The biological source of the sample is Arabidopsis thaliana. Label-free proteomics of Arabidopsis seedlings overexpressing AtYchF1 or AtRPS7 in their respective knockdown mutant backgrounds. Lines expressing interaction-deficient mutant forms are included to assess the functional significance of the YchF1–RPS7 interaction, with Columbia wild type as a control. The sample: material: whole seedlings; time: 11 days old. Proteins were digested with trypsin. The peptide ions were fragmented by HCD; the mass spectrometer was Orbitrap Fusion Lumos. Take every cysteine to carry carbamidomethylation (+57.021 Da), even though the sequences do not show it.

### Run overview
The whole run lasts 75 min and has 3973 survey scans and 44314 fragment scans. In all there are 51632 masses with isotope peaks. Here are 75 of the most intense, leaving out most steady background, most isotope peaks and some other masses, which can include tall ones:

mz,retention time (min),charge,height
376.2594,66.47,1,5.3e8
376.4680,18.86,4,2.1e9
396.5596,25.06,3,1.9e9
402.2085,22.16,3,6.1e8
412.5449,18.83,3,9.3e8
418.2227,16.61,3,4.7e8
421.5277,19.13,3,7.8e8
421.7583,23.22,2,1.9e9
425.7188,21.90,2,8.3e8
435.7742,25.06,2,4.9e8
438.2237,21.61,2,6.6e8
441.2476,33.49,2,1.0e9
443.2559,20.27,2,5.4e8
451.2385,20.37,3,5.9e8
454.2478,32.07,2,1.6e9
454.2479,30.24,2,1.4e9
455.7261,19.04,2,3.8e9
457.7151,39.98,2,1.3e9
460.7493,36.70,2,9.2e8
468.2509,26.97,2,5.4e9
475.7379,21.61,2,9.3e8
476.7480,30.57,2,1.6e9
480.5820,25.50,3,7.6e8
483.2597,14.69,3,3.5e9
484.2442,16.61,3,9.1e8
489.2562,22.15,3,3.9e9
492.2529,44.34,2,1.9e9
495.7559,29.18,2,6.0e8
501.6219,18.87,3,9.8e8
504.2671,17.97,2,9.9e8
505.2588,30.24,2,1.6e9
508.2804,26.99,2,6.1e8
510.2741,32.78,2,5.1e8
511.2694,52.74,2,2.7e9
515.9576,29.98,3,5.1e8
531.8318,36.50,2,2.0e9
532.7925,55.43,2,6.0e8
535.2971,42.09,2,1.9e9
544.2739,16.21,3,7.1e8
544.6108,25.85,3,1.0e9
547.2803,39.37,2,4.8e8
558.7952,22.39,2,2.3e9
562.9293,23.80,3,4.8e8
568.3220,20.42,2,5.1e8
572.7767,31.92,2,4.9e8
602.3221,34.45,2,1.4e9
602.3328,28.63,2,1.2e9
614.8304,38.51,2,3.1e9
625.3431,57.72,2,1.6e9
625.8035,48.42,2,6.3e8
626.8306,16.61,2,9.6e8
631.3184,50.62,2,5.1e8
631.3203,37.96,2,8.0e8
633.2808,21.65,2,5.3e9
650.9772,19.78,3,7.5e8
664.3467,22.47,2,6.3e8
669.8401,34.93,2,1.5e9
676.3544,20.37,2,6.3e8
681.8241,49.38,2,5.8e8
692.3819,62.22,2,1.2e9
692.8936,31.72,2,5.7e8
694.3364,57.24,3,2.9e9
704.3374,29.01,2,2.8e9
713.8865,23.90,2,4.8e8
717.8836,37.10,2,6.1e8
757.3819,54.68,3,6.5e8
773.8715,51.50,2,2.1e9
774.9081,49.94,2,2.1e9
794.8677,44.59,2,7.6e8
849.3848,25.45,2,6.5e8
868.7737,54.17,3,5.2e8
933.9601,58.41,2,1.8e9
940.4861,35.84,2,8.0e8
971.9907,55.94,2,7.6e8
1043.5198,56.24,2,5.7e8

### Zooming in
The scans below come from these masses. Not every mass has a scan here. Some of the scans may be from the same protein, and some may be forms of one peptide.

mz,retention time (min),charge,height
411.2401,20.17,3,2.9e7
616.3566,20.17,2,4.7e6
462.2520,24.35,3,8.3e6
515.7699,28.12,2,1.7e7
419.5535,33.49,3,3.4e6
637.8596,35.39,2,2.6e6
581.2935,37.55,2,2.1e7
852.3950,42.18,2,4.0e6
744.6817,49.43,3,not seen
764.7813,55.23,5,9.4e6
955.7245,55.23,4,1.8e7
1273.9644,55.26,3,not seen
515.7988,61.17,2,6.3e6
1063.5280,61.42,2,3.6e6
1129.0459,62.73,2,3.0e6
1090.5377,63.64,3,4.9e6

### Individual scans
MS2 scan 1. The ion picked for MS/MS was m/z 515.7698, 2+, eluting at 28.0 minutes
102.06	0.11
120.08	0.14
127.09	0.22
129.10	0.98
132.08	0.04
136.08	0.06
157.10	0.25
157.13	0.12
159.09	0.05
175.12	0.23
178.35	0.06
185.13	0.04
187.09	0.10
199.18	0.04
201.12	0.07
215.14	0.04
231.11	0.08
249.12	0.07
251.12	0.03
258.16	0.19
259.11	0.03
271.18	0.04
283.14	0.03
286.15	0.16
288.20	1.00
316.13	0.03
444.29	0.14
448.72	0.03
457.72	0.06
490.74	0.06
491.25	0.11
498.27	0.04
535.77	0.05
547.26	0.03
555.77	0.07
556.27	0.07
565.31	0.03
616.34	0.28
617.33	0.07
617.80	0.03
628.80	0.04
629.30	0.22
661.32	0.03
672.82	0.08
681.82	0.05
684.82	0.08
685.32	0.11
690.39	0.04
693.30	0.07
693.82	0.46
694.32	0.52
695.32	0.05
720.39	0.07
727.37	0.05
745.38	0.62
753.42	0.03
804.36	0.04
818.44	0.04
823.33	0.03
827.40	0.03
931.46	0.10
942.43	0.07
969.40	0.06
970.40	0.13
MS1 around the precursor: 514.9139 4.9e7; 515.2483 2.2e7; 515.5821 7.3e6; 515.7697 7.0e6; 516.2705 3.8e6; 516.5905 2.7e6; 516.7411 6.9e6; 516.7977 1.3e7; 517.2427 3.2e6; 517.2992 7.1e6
Top hit: VWEGDGVIR
ID confidence: firm
Could also be: none found
Ions assigned:
y1: 175.12
y2: 288.20
y4: 444.29
y6: 616.34
y7: 745.38
y8: 931.46
b2: 286.15
y2-NH3: 271.18
y7-H2O: 727.37
y8-NH3++: 457.72
a2: 258.16
imm E: 102.06
imm W: 159.09

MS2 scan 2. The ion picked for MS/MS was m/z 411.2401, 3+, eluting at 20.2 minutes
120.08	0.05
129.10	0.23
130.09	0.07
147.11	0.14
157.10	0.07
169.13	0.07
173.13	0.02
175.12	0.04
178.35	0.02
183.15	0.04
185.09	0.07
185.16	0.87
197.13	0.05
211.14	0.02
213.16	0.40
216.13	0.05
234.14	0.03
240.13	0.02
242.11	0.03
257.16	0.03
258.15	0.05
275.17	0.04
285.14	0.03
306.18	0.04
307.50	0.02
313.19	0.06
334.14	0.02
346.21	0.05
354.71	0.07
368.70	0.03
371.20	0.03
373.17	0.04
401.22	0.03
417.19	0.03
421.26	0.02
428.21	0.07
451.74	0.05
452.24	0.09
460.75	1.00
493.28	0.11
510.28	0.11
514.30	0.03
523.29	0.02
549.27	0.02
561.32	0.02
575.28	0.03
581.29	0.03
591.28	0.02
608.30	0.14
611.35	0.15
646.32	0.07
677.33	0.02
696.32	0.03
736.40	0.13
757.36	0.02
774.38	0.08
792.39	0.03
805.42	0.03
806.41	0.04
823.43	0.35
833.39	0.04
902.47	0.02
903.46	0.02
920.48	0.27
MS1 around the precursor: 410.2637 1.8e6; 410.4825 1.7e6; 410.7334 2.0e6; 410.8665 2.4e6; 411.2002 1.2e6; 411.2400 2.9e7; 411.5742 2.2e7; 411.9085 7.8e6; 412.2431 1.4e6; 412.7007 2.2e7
Top hit: VIVPSKDFAQK
ID confidence: firm
Could also be: none found
Ions assigned:
y1: 147.11
y2: 275.17
y3: 346.21
y4: 493.28
y5: 608.30
y6: 736.40
y6++: 368.70
y7: 823.43
y8: 920.48
y8++: 460.75
y8+++: 307.50
y9++: 510.28
b2: 213.16
y1-H2O: 129.10
y1-NH3: 130.09
y2-H2O: 257.16
y2-NH3: 258.15
y5-NH3: 591.28
y7-H2O: 805.42
y7-NH3: 806.41
y8-H2O: 902.47
y8-NH3: 903.46
y8-H2O++: 451.74
y8-NH3++: 452.24
a2: 185.16
internal-PS-CO: 157.10
internal-VP-CO: 169.13
internal-PS: 185.09
internal-VP: 197.13
internal-SK: 216.13
internal-PSK: 313.19
internal-DFA: 334.14
internal-PSKD: 428.21
internal-PSKDF: 575.28
internal-PSKDFA: 646.32
imm F: 120.08

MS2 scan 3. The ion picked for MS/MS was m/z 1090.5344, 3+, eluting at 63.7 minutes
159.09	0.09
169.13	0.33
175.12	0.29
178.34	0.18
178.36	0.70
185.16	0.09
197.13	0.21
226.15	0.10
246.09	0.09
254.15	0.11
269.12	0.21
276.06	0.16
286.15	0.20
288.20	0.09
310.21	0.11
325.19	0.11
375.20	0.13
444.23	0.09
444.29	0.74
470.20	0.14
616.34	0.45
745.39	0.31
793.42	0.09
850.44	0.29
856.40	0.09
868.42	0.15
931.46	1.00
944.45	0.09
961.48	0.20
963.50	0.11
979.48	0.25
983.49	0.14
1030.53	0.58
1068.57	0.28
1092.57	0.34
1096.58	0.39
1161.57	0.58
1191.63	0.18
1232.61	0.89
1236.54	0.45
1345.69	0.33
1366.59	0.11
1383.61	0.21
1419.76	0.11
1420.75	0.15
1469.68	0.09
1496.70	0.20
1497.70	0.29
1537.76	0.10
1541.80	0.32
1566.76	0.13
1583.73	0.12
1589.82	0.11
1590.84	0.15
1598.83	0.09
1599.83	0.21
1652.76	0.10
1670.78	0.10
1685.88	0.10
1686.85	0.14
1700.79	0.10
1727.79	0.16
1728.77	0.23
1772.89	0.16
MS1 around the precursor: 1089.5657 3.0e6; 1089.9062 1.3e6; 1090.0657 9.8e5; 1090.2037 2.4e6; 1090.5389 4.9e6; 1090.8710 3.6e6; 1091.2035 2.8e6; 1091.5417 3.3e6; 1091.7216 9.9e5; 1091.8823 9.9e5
Top hit: ERPFFNGLCDFLSSGPVIAMVWEGDGVIR picked at isotope +1
ID confidence: firm
Could also be: none found
Ions assigned:
y1: 175.12
y2: 288.20
y4: 444.29
y6: 616.34
y7: 745.39
y8: 931.46
y9: 1030.53
y10: 1161.57
y11: 1232.61
y12: 1345.69
y14: 1541.80
y15: 1598.83
y16: 1685.88
y17: 1772.89
b2: 286.15
b8: 961.48
b10: 1236.54
b11: 1383.61
b12: 1496.70
b13: 1583.73
b14: 1670.78
b15: 1727.79
b2-NH3: 269.12
b8-NH3: 944.45
b11-NH3: 1366.59
b14-H2O: 1652.76
internal-PV-CO: 169.13
internal-PV: 197.13
internal-GPV: 254.15
internal-CD: 276.06
internal-PVI: 310.21
imm W: 159.09
b12 M+1: 1497.70
y15 M+1: 1599.83

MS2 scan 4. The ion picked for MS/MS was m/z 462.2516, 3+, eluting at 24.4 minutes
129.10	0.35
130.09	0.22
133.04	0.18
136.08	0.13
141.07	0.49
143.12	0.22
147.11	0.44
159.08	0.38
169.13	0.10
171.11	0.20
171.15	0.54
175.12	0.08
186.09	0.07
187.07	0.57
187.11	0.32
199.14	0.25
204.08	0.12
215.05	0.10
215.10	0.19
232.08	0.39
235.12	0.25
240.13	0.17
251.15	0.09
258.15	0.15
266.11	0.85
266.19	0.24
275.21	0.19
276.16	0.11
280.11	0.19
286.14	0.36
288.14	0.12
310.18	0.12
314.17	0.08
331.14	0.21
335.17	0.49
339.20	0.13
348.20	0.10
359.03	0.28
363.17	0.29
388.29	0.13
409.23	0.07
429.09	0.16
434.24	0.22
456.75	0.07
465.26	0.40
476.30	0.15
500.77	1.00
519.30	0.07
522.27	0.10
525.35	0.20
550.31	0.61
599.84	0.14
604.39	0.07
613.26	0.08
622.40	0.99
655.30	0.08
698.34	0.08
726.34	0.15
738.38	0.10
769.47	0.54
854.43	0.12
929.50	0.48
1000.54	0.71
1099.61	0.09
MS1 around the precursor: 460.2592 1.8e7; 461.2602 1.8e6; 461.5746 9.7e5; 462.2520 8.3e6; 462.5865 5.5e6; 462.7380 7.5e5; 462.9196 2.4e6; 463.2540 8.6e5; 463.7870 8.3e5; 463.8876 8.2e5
Top hit: ADVVACFPHLKK
ID confidence: firm
Could also be: none found
Ions assigned:
y1: 147.11
y2: 275.21
y3: 388.29
y4: 525.35
y5: 622.40
y6: 769.47
y7: 929.50
y7++: 465.26
y8: 1000.54
y8++: 500.77
y9: 1099.61
y9++: 550.31
y10++: 599.84
b2: 187.07
b3: 286.14
y1-H2O: 129.10
y1-NH3: 130.09
y7-NH3++: 456.75
a2: 159.08
a3: 258.15
internal-VA-CO: 143.12
internal-VA: 171.11
internal-VV-CO: 171.15
internal-DV-CO: 187.11
internal-VV: 199.14
internal-AC-CO: 204.08
internal-DV: 215.10
internal-AC: 232.08
internal-PH: 235.12
internal-HL: 251.15
internal-DVV: 314.17
internal-VAC: 331.14
internal-PHL: 348.20
internal-PHLK: 476.30
imm C(cam): 133.04

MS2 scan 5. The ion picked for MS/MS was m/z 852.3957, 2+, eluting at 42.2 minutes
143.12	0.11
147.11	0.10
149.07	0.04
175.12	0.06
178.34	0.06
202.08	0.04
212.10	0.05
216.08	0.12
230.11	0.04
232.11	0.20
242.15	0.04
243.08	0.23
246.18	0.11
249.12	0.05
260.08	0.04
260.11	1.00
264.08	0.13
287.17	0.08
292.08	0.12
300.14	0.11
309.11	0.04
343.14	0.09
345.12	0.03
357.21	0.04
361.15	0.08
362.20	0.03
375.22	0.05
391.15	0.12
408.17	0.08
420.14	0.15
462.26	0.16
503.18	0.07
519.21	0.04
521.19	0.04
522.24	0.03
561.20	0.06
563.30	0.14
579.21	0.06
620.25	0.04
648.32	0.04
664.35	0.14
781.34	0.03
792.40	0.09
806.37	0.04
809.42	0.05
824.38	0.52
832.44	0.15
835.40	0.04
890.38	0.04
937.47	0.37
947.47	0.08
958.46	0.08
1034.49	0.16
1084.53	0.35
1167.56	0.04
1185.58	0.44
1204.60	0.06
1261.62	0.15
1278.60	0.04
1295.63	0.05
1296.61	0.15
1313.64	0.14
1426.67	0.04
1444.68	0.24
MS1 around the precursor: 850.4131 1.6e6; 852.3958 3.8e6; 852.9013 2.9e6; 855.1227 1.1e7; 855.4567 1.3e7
Top hit: VCMQTFICTTSEVK
ID confidence: firm
Could also be: none found
Ions assigned:
y1: 147.11
y2: 246.18
y3: 375.22
y4: 462.26
y5: 563.30
y6: 664.35
y7: 824.38
y8: 937.47
y9: 1084.53
y10: 1185.58
y11: 1313.64
y12: 1444.68
b2: 260.11
b3: 391.15
b4: 519.21
b5: 620.25
y3-H2O: 357.21
y7-H2O: 806.37
y10-H2O: 1167.56
y11-H2O: 1295.63
y11-NH3: 1296.61
y11-H2O++: 648.32
y12-H2O: 1426.67
a2: 232.11
internal-QT-H2O: 212.10
internal-QT: 230.11
internal-TF: 249.12
internal-CM-CO: 264.08
internal-CM: 292.08
internal-MQT-H2O: 343.14
internal-MQT: 361.15
internal-TFI: 362.20
internal-CMQ: 420.14
internal-CMQT: 521.19
internal-TFIC: 522.24

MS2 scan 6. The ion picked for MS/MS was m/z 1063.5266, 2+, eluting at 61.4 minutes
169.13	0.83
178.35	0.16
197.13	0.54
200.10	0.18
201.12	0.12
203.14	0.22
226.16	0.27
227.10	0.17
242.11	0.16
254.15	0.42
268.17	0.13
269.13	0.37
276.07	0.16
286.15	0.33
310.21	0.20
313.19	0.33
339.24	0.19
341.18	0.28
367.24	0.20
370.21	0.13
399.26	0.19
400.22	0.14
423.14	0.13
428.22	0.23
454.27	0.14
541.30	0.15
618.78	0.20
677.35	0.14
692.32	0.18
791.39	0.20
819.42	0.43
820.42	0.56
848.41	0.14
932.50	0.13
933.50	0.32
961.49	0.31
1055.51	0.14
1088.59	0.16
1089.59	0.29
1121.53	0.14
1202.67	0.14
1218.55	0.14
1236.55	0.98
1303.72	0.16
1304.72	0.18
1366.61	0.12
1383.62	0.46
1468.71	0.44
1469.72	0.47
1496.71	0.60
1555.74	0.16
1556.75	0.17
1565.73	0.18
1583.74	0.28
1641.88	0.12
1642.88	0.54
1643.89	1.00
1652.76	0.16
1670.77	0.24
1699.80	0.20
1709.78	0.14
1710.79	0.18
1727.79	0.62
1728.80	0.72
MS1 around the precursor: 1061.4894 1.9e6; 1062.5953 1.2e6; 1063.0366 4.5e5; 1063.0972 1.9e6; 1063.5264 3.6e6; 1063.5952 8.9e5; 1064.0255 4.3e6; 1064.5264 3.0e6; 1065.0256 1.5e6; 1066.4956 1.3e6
Top hit: ERPFFNGLCDFLSSGPVIA
ID confidence: firm
Could also be: none found
Ions assigned:
y2: 203.14
y4: 399.26
b2: 286.15
b5: 677.35
b6: 791.39
b7: 848.41
b8: 961.49
b9: 1121.53
b10: 1236.55
b10++: 618.78
b11: 1383.62
b11++: 692.32
b12: 1496.71
b13: 1583.74
b14: 1670.77
b15: 1727.79
b2-NH3: 269.13
b10-H2O: 1218.55
b13-H2O: 1565.73
b14-H2O: 1652.76
b15-H2O: 1709.78
a7: 820.42
a8: 933.50
a12: 1468.71
a13: 1555.74
a15: 1699.80
internal-SGP: 242.11
internal-GPV: 254.15
internal-PVI: 310.21
internal-SGPV: 341.18
internal-GPVI: 367.24
internal-CDF: 423.14
a12 M+1: 1469.72
a13 M+1: 1556.75
b15-H2O M+1: 1710.79
b15 M+1: 1728.80

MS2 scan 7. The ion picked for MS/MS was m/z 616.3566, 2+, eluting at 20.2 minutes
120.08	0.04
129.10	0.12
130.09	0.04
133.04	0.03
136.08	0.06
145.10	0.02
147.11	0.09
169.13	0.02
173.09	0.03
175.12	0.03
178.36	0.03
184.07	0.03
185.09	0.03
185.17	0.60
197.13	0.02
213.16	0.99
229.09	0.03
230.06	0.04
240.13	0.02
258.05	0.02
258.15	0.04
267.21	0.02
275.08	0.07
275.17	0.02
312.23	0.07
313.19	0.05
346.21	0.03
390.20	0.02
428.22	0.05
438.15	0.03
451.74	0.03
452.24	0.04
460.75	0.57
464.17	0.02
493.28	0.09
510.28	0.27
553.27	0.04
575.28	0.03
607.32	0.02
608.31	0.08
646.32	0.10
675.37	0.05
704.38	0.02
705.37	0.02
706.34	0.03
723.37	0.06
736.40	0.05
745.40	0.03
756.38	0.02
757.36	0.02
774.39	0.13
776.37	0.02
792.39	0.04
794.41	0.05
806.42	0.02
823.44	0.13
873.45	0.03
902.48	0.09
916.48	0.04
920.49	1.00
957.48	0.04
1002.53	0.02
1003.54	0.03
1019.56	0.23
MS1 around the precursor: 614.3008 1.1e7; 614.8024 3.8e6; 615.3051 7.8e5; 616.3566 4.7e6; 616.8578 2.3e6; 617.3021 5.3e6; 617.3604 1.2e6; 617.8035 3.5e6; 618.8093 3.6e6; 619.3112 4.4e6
Same neutral mass as scan 2, in a different charge state and at about the same time. Recurring here: scan 2's y3, y4, y5, y6, y7, y8, y8++ and y9++.
Top hit: VIVPSKDFAQK
ID confidence: firm
Could also be: none found
Ions assigned:
y1: 147.11
y2: 275.17
y3: 346.21
y4: 493.28
y5: 608.31
y6: 736.40
y7: 823.44
y8: 920.49
y8++: 460.75
y9: 1019.56
y9++: 510.28
b2: 213.16
b3: 312.23
y1-H2O: 129.10
y1-NH3: 130.09
y2-NH3: 258.15
y7-NH3: 806.42
y8-H2O: 902.48
y8-H2O++: 451.74
y8-NH3++: 452.24
y9-NH3: 1002.53
a2: 185.17
internal-VP-CO: 169.13
internal-PS: 185.09
internal-VP: 197.13
internal-PSK: 313.19
internal-PSKD: 428.22
internal-PSKDF: 575.28
internal-PSKDFA: 646.32
imm F: 120.08
y9-NH3 M+1: 1003.54

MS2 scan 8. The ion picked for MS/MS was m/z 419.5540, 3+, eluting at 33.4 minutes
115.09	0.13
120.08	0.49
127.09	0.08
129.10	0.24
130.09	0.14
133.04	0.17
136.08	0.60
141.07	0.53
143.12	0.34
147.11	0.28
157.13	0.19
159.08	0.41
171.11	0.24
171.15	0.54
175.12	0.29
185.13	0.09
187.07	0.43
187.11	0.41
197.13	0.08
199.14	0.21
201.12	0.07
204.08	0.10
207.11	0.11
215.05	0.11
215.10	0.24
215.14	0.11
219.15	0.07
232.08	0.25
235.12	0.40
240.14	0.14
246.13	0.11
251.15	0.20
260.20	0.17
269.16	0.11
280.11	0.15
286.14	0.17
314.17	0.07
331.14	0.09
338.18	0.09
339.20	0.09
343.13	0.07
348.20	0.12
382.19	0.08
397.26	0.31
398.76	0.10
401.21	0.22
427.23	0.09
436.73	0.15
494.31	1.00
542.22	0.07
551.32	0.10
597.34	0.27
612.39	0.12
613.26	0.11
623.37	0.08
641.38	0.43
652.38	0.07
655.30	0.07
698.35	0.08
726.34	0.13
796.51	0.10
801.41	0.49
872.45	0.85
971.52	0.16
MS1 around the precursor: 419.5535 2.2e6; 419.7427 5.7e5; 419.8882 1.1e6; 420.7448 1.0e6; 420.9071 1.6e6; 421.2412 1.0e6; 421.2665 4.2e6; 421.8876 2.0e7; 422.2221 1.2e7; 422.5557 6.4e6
Against scan 4, this peptide measures about 128.09 Da lighter. Shared peaks include scan 4's b2, b3 and y1. Moved by the same mass: scan 4's y3 to 260.20 (y2 here), y4 to 397.26 (y3 here), y5 to 494.31 (y4 here), y6 to 641.38 (y5 here), y7 to 801.41 (y6 here).
Top hit: ADVVACFPHLK
ID confidence: firm
Could also be: none found
Ions assigned:
y1: 147.11
y2: 260.20
y3: 397.26
y4: 494.31
y5: 641.38
y6: 801.41
y6++: 401.21
y7: 872.45
y7++: 436.73
y8: 971.52
b2: 187.07
b3: 286.14
y1-H2O: 129.10
y1-NH3: 130.09
a2: 159.08
internal-VA-CO: 143.12
internal-VA: 171.11
internal-VV-CO: 171.15
internal-DV-CO: 187.11
internal-VV: 199.14
internal-AC-CO: 204.08
internal-DV: 215.10
internal-AC: 232.08
internal-PH: 235.12
internal-HL: 251.15
internal-DVV: 314.17
internal-VAC: 331.14
internal-PHL: 348.20
internal-FPH: 382.19
internal-CFPH: 542.22
imm F: 120.08
imm C(cam): 133.04

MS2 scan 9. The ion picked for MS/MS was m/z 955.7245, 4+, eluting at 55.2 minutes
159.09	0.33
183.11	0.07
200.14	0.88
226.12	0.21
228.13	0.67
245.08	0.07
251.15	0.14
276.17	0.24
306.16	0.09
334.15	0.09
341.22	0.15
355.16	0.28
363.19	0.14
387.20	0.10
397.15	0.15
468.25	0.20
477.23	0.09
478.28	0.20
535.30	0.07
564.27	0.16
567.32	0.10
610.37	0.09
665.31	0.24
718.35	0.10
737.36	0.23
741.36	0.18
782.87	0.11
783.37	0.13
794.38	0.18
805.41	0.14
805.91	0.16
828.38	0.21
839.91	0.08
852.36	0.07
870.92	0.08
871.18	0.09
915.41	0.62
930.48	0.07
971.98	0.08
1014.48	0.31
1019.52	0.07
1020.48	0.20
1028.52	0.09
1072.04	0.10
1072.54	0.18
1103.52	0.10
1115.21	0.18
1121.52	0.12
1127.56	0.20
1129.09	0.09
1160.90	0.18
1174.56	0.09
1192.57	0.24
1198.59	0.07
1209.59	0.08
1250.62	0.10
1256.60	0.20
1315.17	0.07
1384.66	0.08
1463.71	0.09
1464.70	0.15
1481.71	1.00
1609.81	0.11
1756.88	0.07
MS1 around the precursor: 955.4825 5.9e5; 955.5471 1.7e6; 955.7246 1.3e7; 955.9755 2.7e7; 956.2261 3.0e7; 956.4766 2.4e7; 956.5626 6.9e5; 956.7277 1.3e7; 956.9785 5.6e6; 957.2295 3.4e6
Top hit: NIIHGSDGPETAKDEISLWFKPQELVSYTSNSEK
ID confidence: firm
Could also be: none found
Ions assigned:
y3: 363.19
y4: 477.23
y5: 564.27
y6: 665.31
y7: 828.38
y8: 915.41
y9: 1014.48
y10: 1127.56
y11: 1256.60
y12: 1384.66
y13: 1481.71
y13++: 741.36
y14: 1609.81
y14++: 805.41
y15: 1756.88
y16++: 971.98
y17++: 1028.52
y18++: 1072.04
y21++: 1250.62
b2: 228.13
b3: 341.22
b4: 478.28
b5: 535.30
b7: 737.36
b8: 794.38
b10: 1020.48
b11: 1121.52
b12: 1192.57
b14++: 718.35
b15++: 782.87
y13-H2O: 1463.71
y13-NH3: 1464.70
y17-H2O++: 1019.52
b11-H2O: 1103.52
b12-H2O: 1174.56
a2: 200.14
internal-PQ: 226.12
internal-DE: 245.08
internal-IH: 251.15
internal-FK: 276.17
internal-WF-CO: 306.16
internal-WF: 334.15
internal-PQE: 355.16
internal-SLW: 387.20
internal-HGSD: 397.15
internal-PQEL: 468.25
internal-PQELV: 567.32
imm W: 159.09
b15++ M+1: 783.37
y14++ M+1: 805.91
y18++ M+1: 1072.54

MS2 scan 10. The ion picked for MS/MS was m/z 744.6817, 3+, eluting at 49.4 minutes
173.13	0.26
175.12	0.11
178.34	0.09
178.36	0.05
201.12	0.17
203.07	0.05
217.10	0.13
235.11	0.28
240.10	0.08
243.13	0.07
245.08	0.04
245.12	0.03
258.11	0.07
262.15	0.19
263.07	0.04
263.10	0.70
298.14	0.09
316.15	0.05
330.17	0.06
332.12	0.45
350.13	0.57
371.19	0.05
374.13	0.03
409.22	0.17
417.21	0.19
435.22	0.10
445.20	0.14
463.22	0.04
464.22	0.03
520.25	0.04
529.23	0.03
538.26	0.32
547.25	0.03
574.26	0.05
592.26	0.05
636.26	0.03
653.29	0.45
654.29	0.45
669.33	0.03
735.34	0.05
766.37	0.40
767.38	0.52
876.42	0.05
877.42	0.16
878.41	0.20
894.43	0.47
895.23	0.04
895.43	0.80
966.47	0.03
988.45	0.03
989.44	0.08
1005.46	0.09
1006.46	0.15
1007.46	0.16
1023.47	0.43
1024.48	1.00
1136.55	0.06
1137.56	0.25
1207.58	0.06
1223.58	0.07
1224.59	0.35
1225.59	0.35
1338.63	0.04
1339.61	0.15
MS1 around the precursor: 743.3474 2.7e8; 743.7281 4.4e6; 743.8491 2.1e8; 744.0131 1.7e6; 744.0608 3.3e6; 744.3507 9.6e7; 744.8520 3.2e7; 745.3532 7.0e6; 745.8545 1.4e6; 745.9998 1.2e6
Top hit: no confident match
Seems to contain ions of: FDSLEQLDEFSR, charge 2, m/z 743.35; its peaks: y1 175.12, y2 262.15, b2 263.10, b3 350.13, y3 409.22, b4 463.22, y4 538.26, b5 592.26, y5 653.29, y6 766.37, y7 894.43, y8 1023.47, y9 1136.55, y10 1223.58

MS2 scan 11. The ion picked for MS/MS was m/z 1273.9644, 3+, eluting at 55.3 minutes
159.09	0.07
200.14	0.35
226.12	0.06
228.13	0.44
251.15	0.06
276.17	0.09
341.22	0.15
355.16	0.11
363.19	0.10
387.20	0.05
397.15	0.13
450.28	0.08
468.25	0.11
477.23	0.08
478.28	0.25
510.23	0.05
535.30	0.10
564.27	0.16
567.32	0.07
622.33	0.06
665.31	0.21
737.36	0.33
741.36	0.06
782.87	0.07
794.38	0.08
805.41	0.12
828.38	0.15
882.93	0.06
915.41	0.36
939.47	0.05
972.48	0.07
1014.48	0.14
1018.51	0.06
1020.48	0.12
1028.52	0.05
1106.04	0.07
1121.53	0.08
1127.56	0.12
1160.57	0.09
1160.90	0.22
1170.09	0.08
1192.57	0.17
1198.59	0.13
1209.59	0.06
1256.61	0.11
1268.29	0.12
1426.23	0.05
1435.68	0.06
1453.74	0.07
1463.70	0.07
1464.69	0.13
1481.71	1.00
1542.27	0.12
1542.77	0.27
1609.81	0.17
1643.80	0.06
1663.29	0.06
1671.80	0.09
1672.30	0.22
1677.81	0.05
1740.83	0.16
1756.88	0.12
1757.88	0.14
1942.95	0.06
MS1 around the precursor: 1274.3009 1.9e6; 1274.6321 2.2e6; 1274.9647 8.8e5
Same neutral mass as scan 9, in a different charge state and at about the same time. The peaks in common include that scan's y10, y11, y13, y13++, y14, y14++, y15 and y17++.
Top hit: NIIHGSDGPETAKDEISLWFKPQELVSYTSNSEK
ID confidence: firm
Could also be: none found
Ions assigned:
y3: 363.19
y4: 477.23
y5: 564.27
y6: 665.31
y7: 828.38
y8: 915.41
y9: 1014.48
y10: 1127.56
y11: 1256.61
y13: 1481.71
y13++: 741.36
y14: 1609.81
y14++: 805.41
y15: 1756.88
y16: 1942.95
y17++: 1028.52
y27++: 1542.27
y30++: 1671.80
y31+++: 1160.57
b2: 228.13
b3: 341.22
b4: 478.28
b5: 535.30
b6: 622.33
b7: 737.36
b8: 794.38
b10: 1020.48
b11: 1121.53
b12: 1192.57
b14: 1435.68
b15++: 782.87
b16: 1677.81
b17++: 882.93
b18++: 939.47
b20++: 1106.04
b21++: 1170.09
y13-H2O: 1463.70
y13-NH3: 1464.69
a2: 200.14
a4: 450.28
precursor-NH3+++: 1268.29
internal-PQ: 226.12
internal-IH: 251.15
internal-FK: 276.17
internal-PQE: 355.16
internal-SLW: 387.20
internal-HGSD: 397.15
internal-PQEL: 468.25
internal-PQELV: 567.32
imm W: 159.09
y31+++ M+1: 1160.90
y27++ M+1: 1542.77
y30++ M+1: 1672.30
y15 M+1: 1757.88

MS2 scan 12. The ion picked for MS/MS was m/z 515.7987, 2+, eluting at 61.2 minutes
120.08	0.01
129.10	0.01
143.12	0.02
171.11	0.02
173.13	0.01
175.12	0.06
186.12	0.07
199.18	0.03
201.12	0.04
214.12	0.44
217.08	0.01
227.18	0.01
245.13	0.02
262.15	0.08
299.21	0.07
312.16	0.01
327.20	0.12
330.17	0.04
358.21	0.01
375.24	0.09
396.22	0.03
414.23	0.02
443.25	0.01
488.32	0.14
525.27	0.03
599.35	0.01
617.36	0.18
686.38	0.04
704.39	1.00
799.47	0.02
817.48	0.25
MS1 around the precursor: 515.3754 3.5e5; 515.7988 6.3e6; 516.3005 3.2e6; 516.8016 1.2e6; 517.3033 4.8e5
Top hit: (+43.01)-GLISEIISR
ID confidence: good
Could also be: none found
Ions assigned:
y1: 175.12
y2: 262.15
y3: 375.24
y4: 488.32
y5: 617.36
y6: 704.39
y7: 817.48
b2: 214.12
b3: 327.20
b4: 414.23
y2-NH3: 245.13
y3-NH3: 358.21
y5-H2O: 599.35
y6-H2O: 686.38
y7-H2O: 799.47
b4-H2O: 396.22
b5-H2O: 525.27
a2: 186.12
a3: 299.21
internal-IS-CO: 173.13
internal-LI-CO: 199.18
internal-IS: 201.12
internal-SE: 217.08
internal-LI: 227.18
internal-ISE-H2O: 312.16
internal-ISE: 330.17
internal-LISE: 443.25

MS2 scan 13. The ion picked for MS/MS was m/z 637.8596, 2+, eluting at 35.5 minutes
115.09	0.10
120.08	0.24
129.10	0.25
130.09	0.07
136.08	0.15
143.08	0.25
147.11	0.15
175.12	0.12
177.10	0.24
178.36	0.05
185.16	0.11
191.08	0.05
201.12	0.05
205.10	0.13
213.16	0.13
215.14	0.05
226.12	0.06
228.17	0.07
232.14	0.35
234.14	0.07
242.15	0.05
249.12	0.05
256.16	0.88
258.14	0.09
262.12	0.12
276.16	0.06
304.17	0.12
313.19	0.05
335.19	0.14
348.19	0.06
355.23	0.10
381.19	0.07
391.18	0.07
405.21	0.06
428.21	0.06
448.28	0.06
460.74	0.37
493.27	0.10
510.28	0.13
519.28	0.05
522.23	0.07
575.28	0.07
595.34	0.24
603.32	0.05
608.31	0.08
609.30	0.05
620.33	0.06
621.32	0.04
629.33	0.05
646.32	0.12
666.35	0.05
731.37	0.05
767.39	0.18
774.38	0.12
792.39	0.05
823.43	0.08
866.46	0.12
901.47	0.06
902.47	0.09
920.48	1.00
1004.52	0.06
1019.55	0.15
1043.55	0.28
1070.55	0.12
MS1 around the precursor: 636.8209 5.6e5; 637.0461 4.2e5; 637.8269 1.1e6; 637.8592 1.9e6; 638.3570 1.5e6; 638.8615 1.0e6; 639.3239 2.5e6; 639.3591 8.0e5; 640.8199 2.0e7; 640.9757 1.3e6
Relative to scan 7, the neutral mass is about 43.01 Da heavier. The peaks in common include that scan's y1, y4, y5, y7, y8, y8++, y9 and y9++. Shifted by that mass: scan 7's b2 to 256.16, b3 to 355.23.
Top hit: (+43.01)-VIVPSKDFAQK
ID confidence: good
Could also be: none found
Ions assigned:
y1: 147.11
y4: 493.27
y5: 608.31
y7: 823.43
y8: 920.48
y8++: 460.74
y9: 1019.55
y9++: 510.28
b1: 143.08
b2: 256.16
b3: 355.23
y1-H2O: 129.10
y1-NH3: 130.09
y2-NH3: 258.14
y8-H2O: 902.47
a1: 115.09
a2: 228.17
internal-IV-CO: 185.16
internal-IV: 213.16
internal-PSK: 313.19
internal-PSKD: 428.21
internal-PSKDF: 575.28
internal-PSKDFA: 646.32
imm F: 120.08

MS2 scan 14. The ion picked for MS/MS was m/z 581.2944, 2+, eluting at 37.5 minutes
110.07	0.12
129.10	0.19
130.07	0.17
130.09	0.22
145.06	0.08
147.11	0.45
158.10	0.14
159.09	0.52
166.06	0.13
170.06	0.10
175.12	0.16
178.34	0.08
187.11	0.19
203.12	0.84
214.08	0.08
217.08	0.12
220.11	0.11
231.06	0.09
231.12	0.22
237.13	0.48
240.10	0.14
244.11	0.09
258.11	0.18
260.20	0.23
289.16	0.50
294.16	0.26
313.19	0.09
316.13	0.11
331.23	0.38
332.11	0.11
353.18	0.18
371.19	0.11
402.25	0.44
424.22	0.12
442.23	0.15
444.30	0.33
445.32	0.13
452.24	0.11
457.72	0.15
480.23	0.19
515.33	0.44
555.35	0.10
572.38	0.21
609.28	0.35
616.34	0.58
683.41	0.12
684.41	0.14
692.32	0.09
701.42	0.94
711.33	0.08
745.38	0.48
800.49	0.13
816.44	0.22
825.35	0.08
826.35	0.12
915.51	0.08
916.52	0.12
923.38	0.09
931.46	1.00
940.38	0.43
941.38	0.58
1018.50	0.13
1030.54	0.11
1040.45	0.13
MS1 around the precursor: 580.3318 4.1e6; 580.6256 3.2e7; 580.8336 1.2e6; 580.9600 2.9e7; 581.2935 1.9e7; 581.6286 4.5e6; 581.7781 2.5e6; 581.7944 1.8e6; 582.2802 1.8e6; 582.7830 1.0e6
Relative to scan 1, the neutral mass is about 131.05 Da heavier. Shared peaks include scan 1's y1, y6, y7 and y8.
Top hit: MVWEGDGVIR
ID confidence: good
Could also be: none found
Ions assigned:
y1: 175.12
y6: 616.34
y7: 745.38
y8: 931.46
y9: 1030.54
b2: 231.12
y8-NH3++: 457.72
a2: 203.12
imm W: 159.09

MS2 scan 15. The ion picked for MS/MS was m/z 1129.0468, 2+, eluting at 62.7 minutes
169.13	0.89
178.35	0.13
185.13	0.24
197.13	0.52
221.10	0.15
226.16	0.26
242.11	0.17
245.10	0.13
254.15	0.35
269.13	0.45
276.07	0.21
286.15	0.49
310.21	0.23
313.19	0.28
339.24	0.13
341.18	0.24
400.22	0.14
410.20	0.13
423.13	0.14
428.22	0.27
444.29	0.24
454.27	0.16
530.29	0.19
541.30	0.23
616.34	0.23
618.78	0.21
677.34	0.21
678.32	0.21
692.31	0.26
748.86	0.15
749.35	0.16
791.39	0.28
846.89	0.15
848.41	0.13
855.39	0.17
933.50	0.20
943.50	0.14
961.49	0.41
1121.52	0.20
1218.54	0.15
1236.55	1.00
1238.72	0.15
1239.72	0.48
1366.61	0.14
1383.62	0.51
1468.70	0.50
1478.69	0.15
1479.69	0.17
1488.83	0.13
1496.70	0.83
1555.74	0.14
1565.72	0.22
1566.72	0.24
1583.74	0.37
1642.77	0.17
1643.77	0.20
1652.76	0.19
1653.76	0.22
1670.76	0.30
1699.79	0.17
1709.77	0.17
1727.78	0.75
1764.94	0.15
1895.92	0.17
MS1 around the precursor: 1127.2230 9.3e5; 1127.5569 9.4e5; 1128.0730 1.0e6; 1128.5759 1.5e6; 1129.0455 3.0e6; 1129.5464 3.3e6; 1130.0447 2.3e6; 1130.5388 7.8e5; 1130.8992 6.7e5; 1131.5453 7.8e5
Relative to scan 6, the neutral mass is about 131.04 Da heavier. The peaks in common include scan 6's b10, b10++, b11, b11++, b12, b13, b14 and b15.
Top hit: ERPFFNGLCDFLSSGPVIAM
ID confidence: firm
Could also be: none found
Ions assigned:
y2: 221.10
b2: 286.15
b5: 677.34
b6: 791.39
b7: 848.41
b8: 961.49
b9: 1121.52
b10: 1236.55
b10++: 618.78
b11: 1383.62
b11++: 692.31
b12: 1496.70
b12++: 748.86
b13: 1583.74
b14: 1670.76
b15: 1727.78
b2-NH3: 269.13
b10-H2O: 1218.54
b12-H2O: 1478.69
b13-H2O: 1565.72
b14-H2O: 1652.76
b15-H2O: 1709.77
b15-H2O++: 855.39
a8: 933.50
a12: 1468.70
a13: 1555.74
a14: 1642.77
a15: 1699.79
internal-PV-CO: 169.13
internal-IA: 185.13
internal-PV: 197.13
internal-SGP: 242.11
internal-GPV: 254.15
internal-CD: 276.07
internal-PVI: 310.21
internal-SGPV: 341.18
internal-CDF: 423.13
b12++ M+1: 749.35
b12-H2O M+1: 1479.69
b13-H2O M+1: 1566.72
a14 M+1: 1643.77
b14-H2O M+1: 1653.76

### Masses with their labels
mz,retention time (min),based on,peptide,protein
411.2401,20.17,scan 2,VIVPSKDFAQK,NDPK3
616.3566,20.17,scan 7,VIVPSKDFAQK,NDPK3
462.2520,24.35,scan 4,ADVVACFPHLKK,At2g23090
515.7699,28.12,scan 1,VWEGDGVIR,NDPK3
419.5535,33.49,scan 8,ADVVACFPHLK,At2g23090
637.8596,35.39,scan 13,(+43.01)-VIVPSKDFAQK,NDPK3
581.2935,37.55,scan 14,MVWEGDGVIR,NDPK3
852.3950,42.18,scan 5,VCMQTFICTTSEVK,At2g23090
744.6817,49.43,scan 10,no label,-
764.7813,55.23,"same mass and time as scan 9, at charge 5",NIIHGSDGPETAKDEISLWFKPQELVSYTSNSEK,NDPK3
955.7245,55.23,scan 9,NIIHGSDGPETAKDEISLWFKPQELVSYTSNSEK,NDPK3
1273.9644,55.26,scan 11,NIIHGSDGPETAKDEISLWFKPQELVSYTSNSEK,NDPK3
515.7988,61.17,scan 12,(+43.01)-GLISEIISR,NDPK3
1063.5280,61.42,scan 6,ERPFFNGLCDFLSSGPVIA,NDPK3
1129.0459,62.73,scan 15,ERPFFNGLCDFLSSGPVIAM,NDPK3
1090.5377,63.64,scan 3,ERPFFNGLCDFLSSGPVIAMVWEGDGVIR picked at isotope +1,NDPK3

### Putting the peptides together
- Scans 1, 2, 3, 6, 7, 9, 11, 12, 13, 14 and 15: 8 peptides of Nucleoside diphosphate kinase III, chloroplastic/mitochondrial (NDPK3, O49203). These scans cover residues 103-111, 124-134, 141-169 and 199-232 of its 238 residues.
- Scans 4, 5 and 8: 3 peptides of Uncharacterized protein At2g23090 (At2g23090, O64818). These scans cover residues 42-55 and 67-78 of its 78 residues.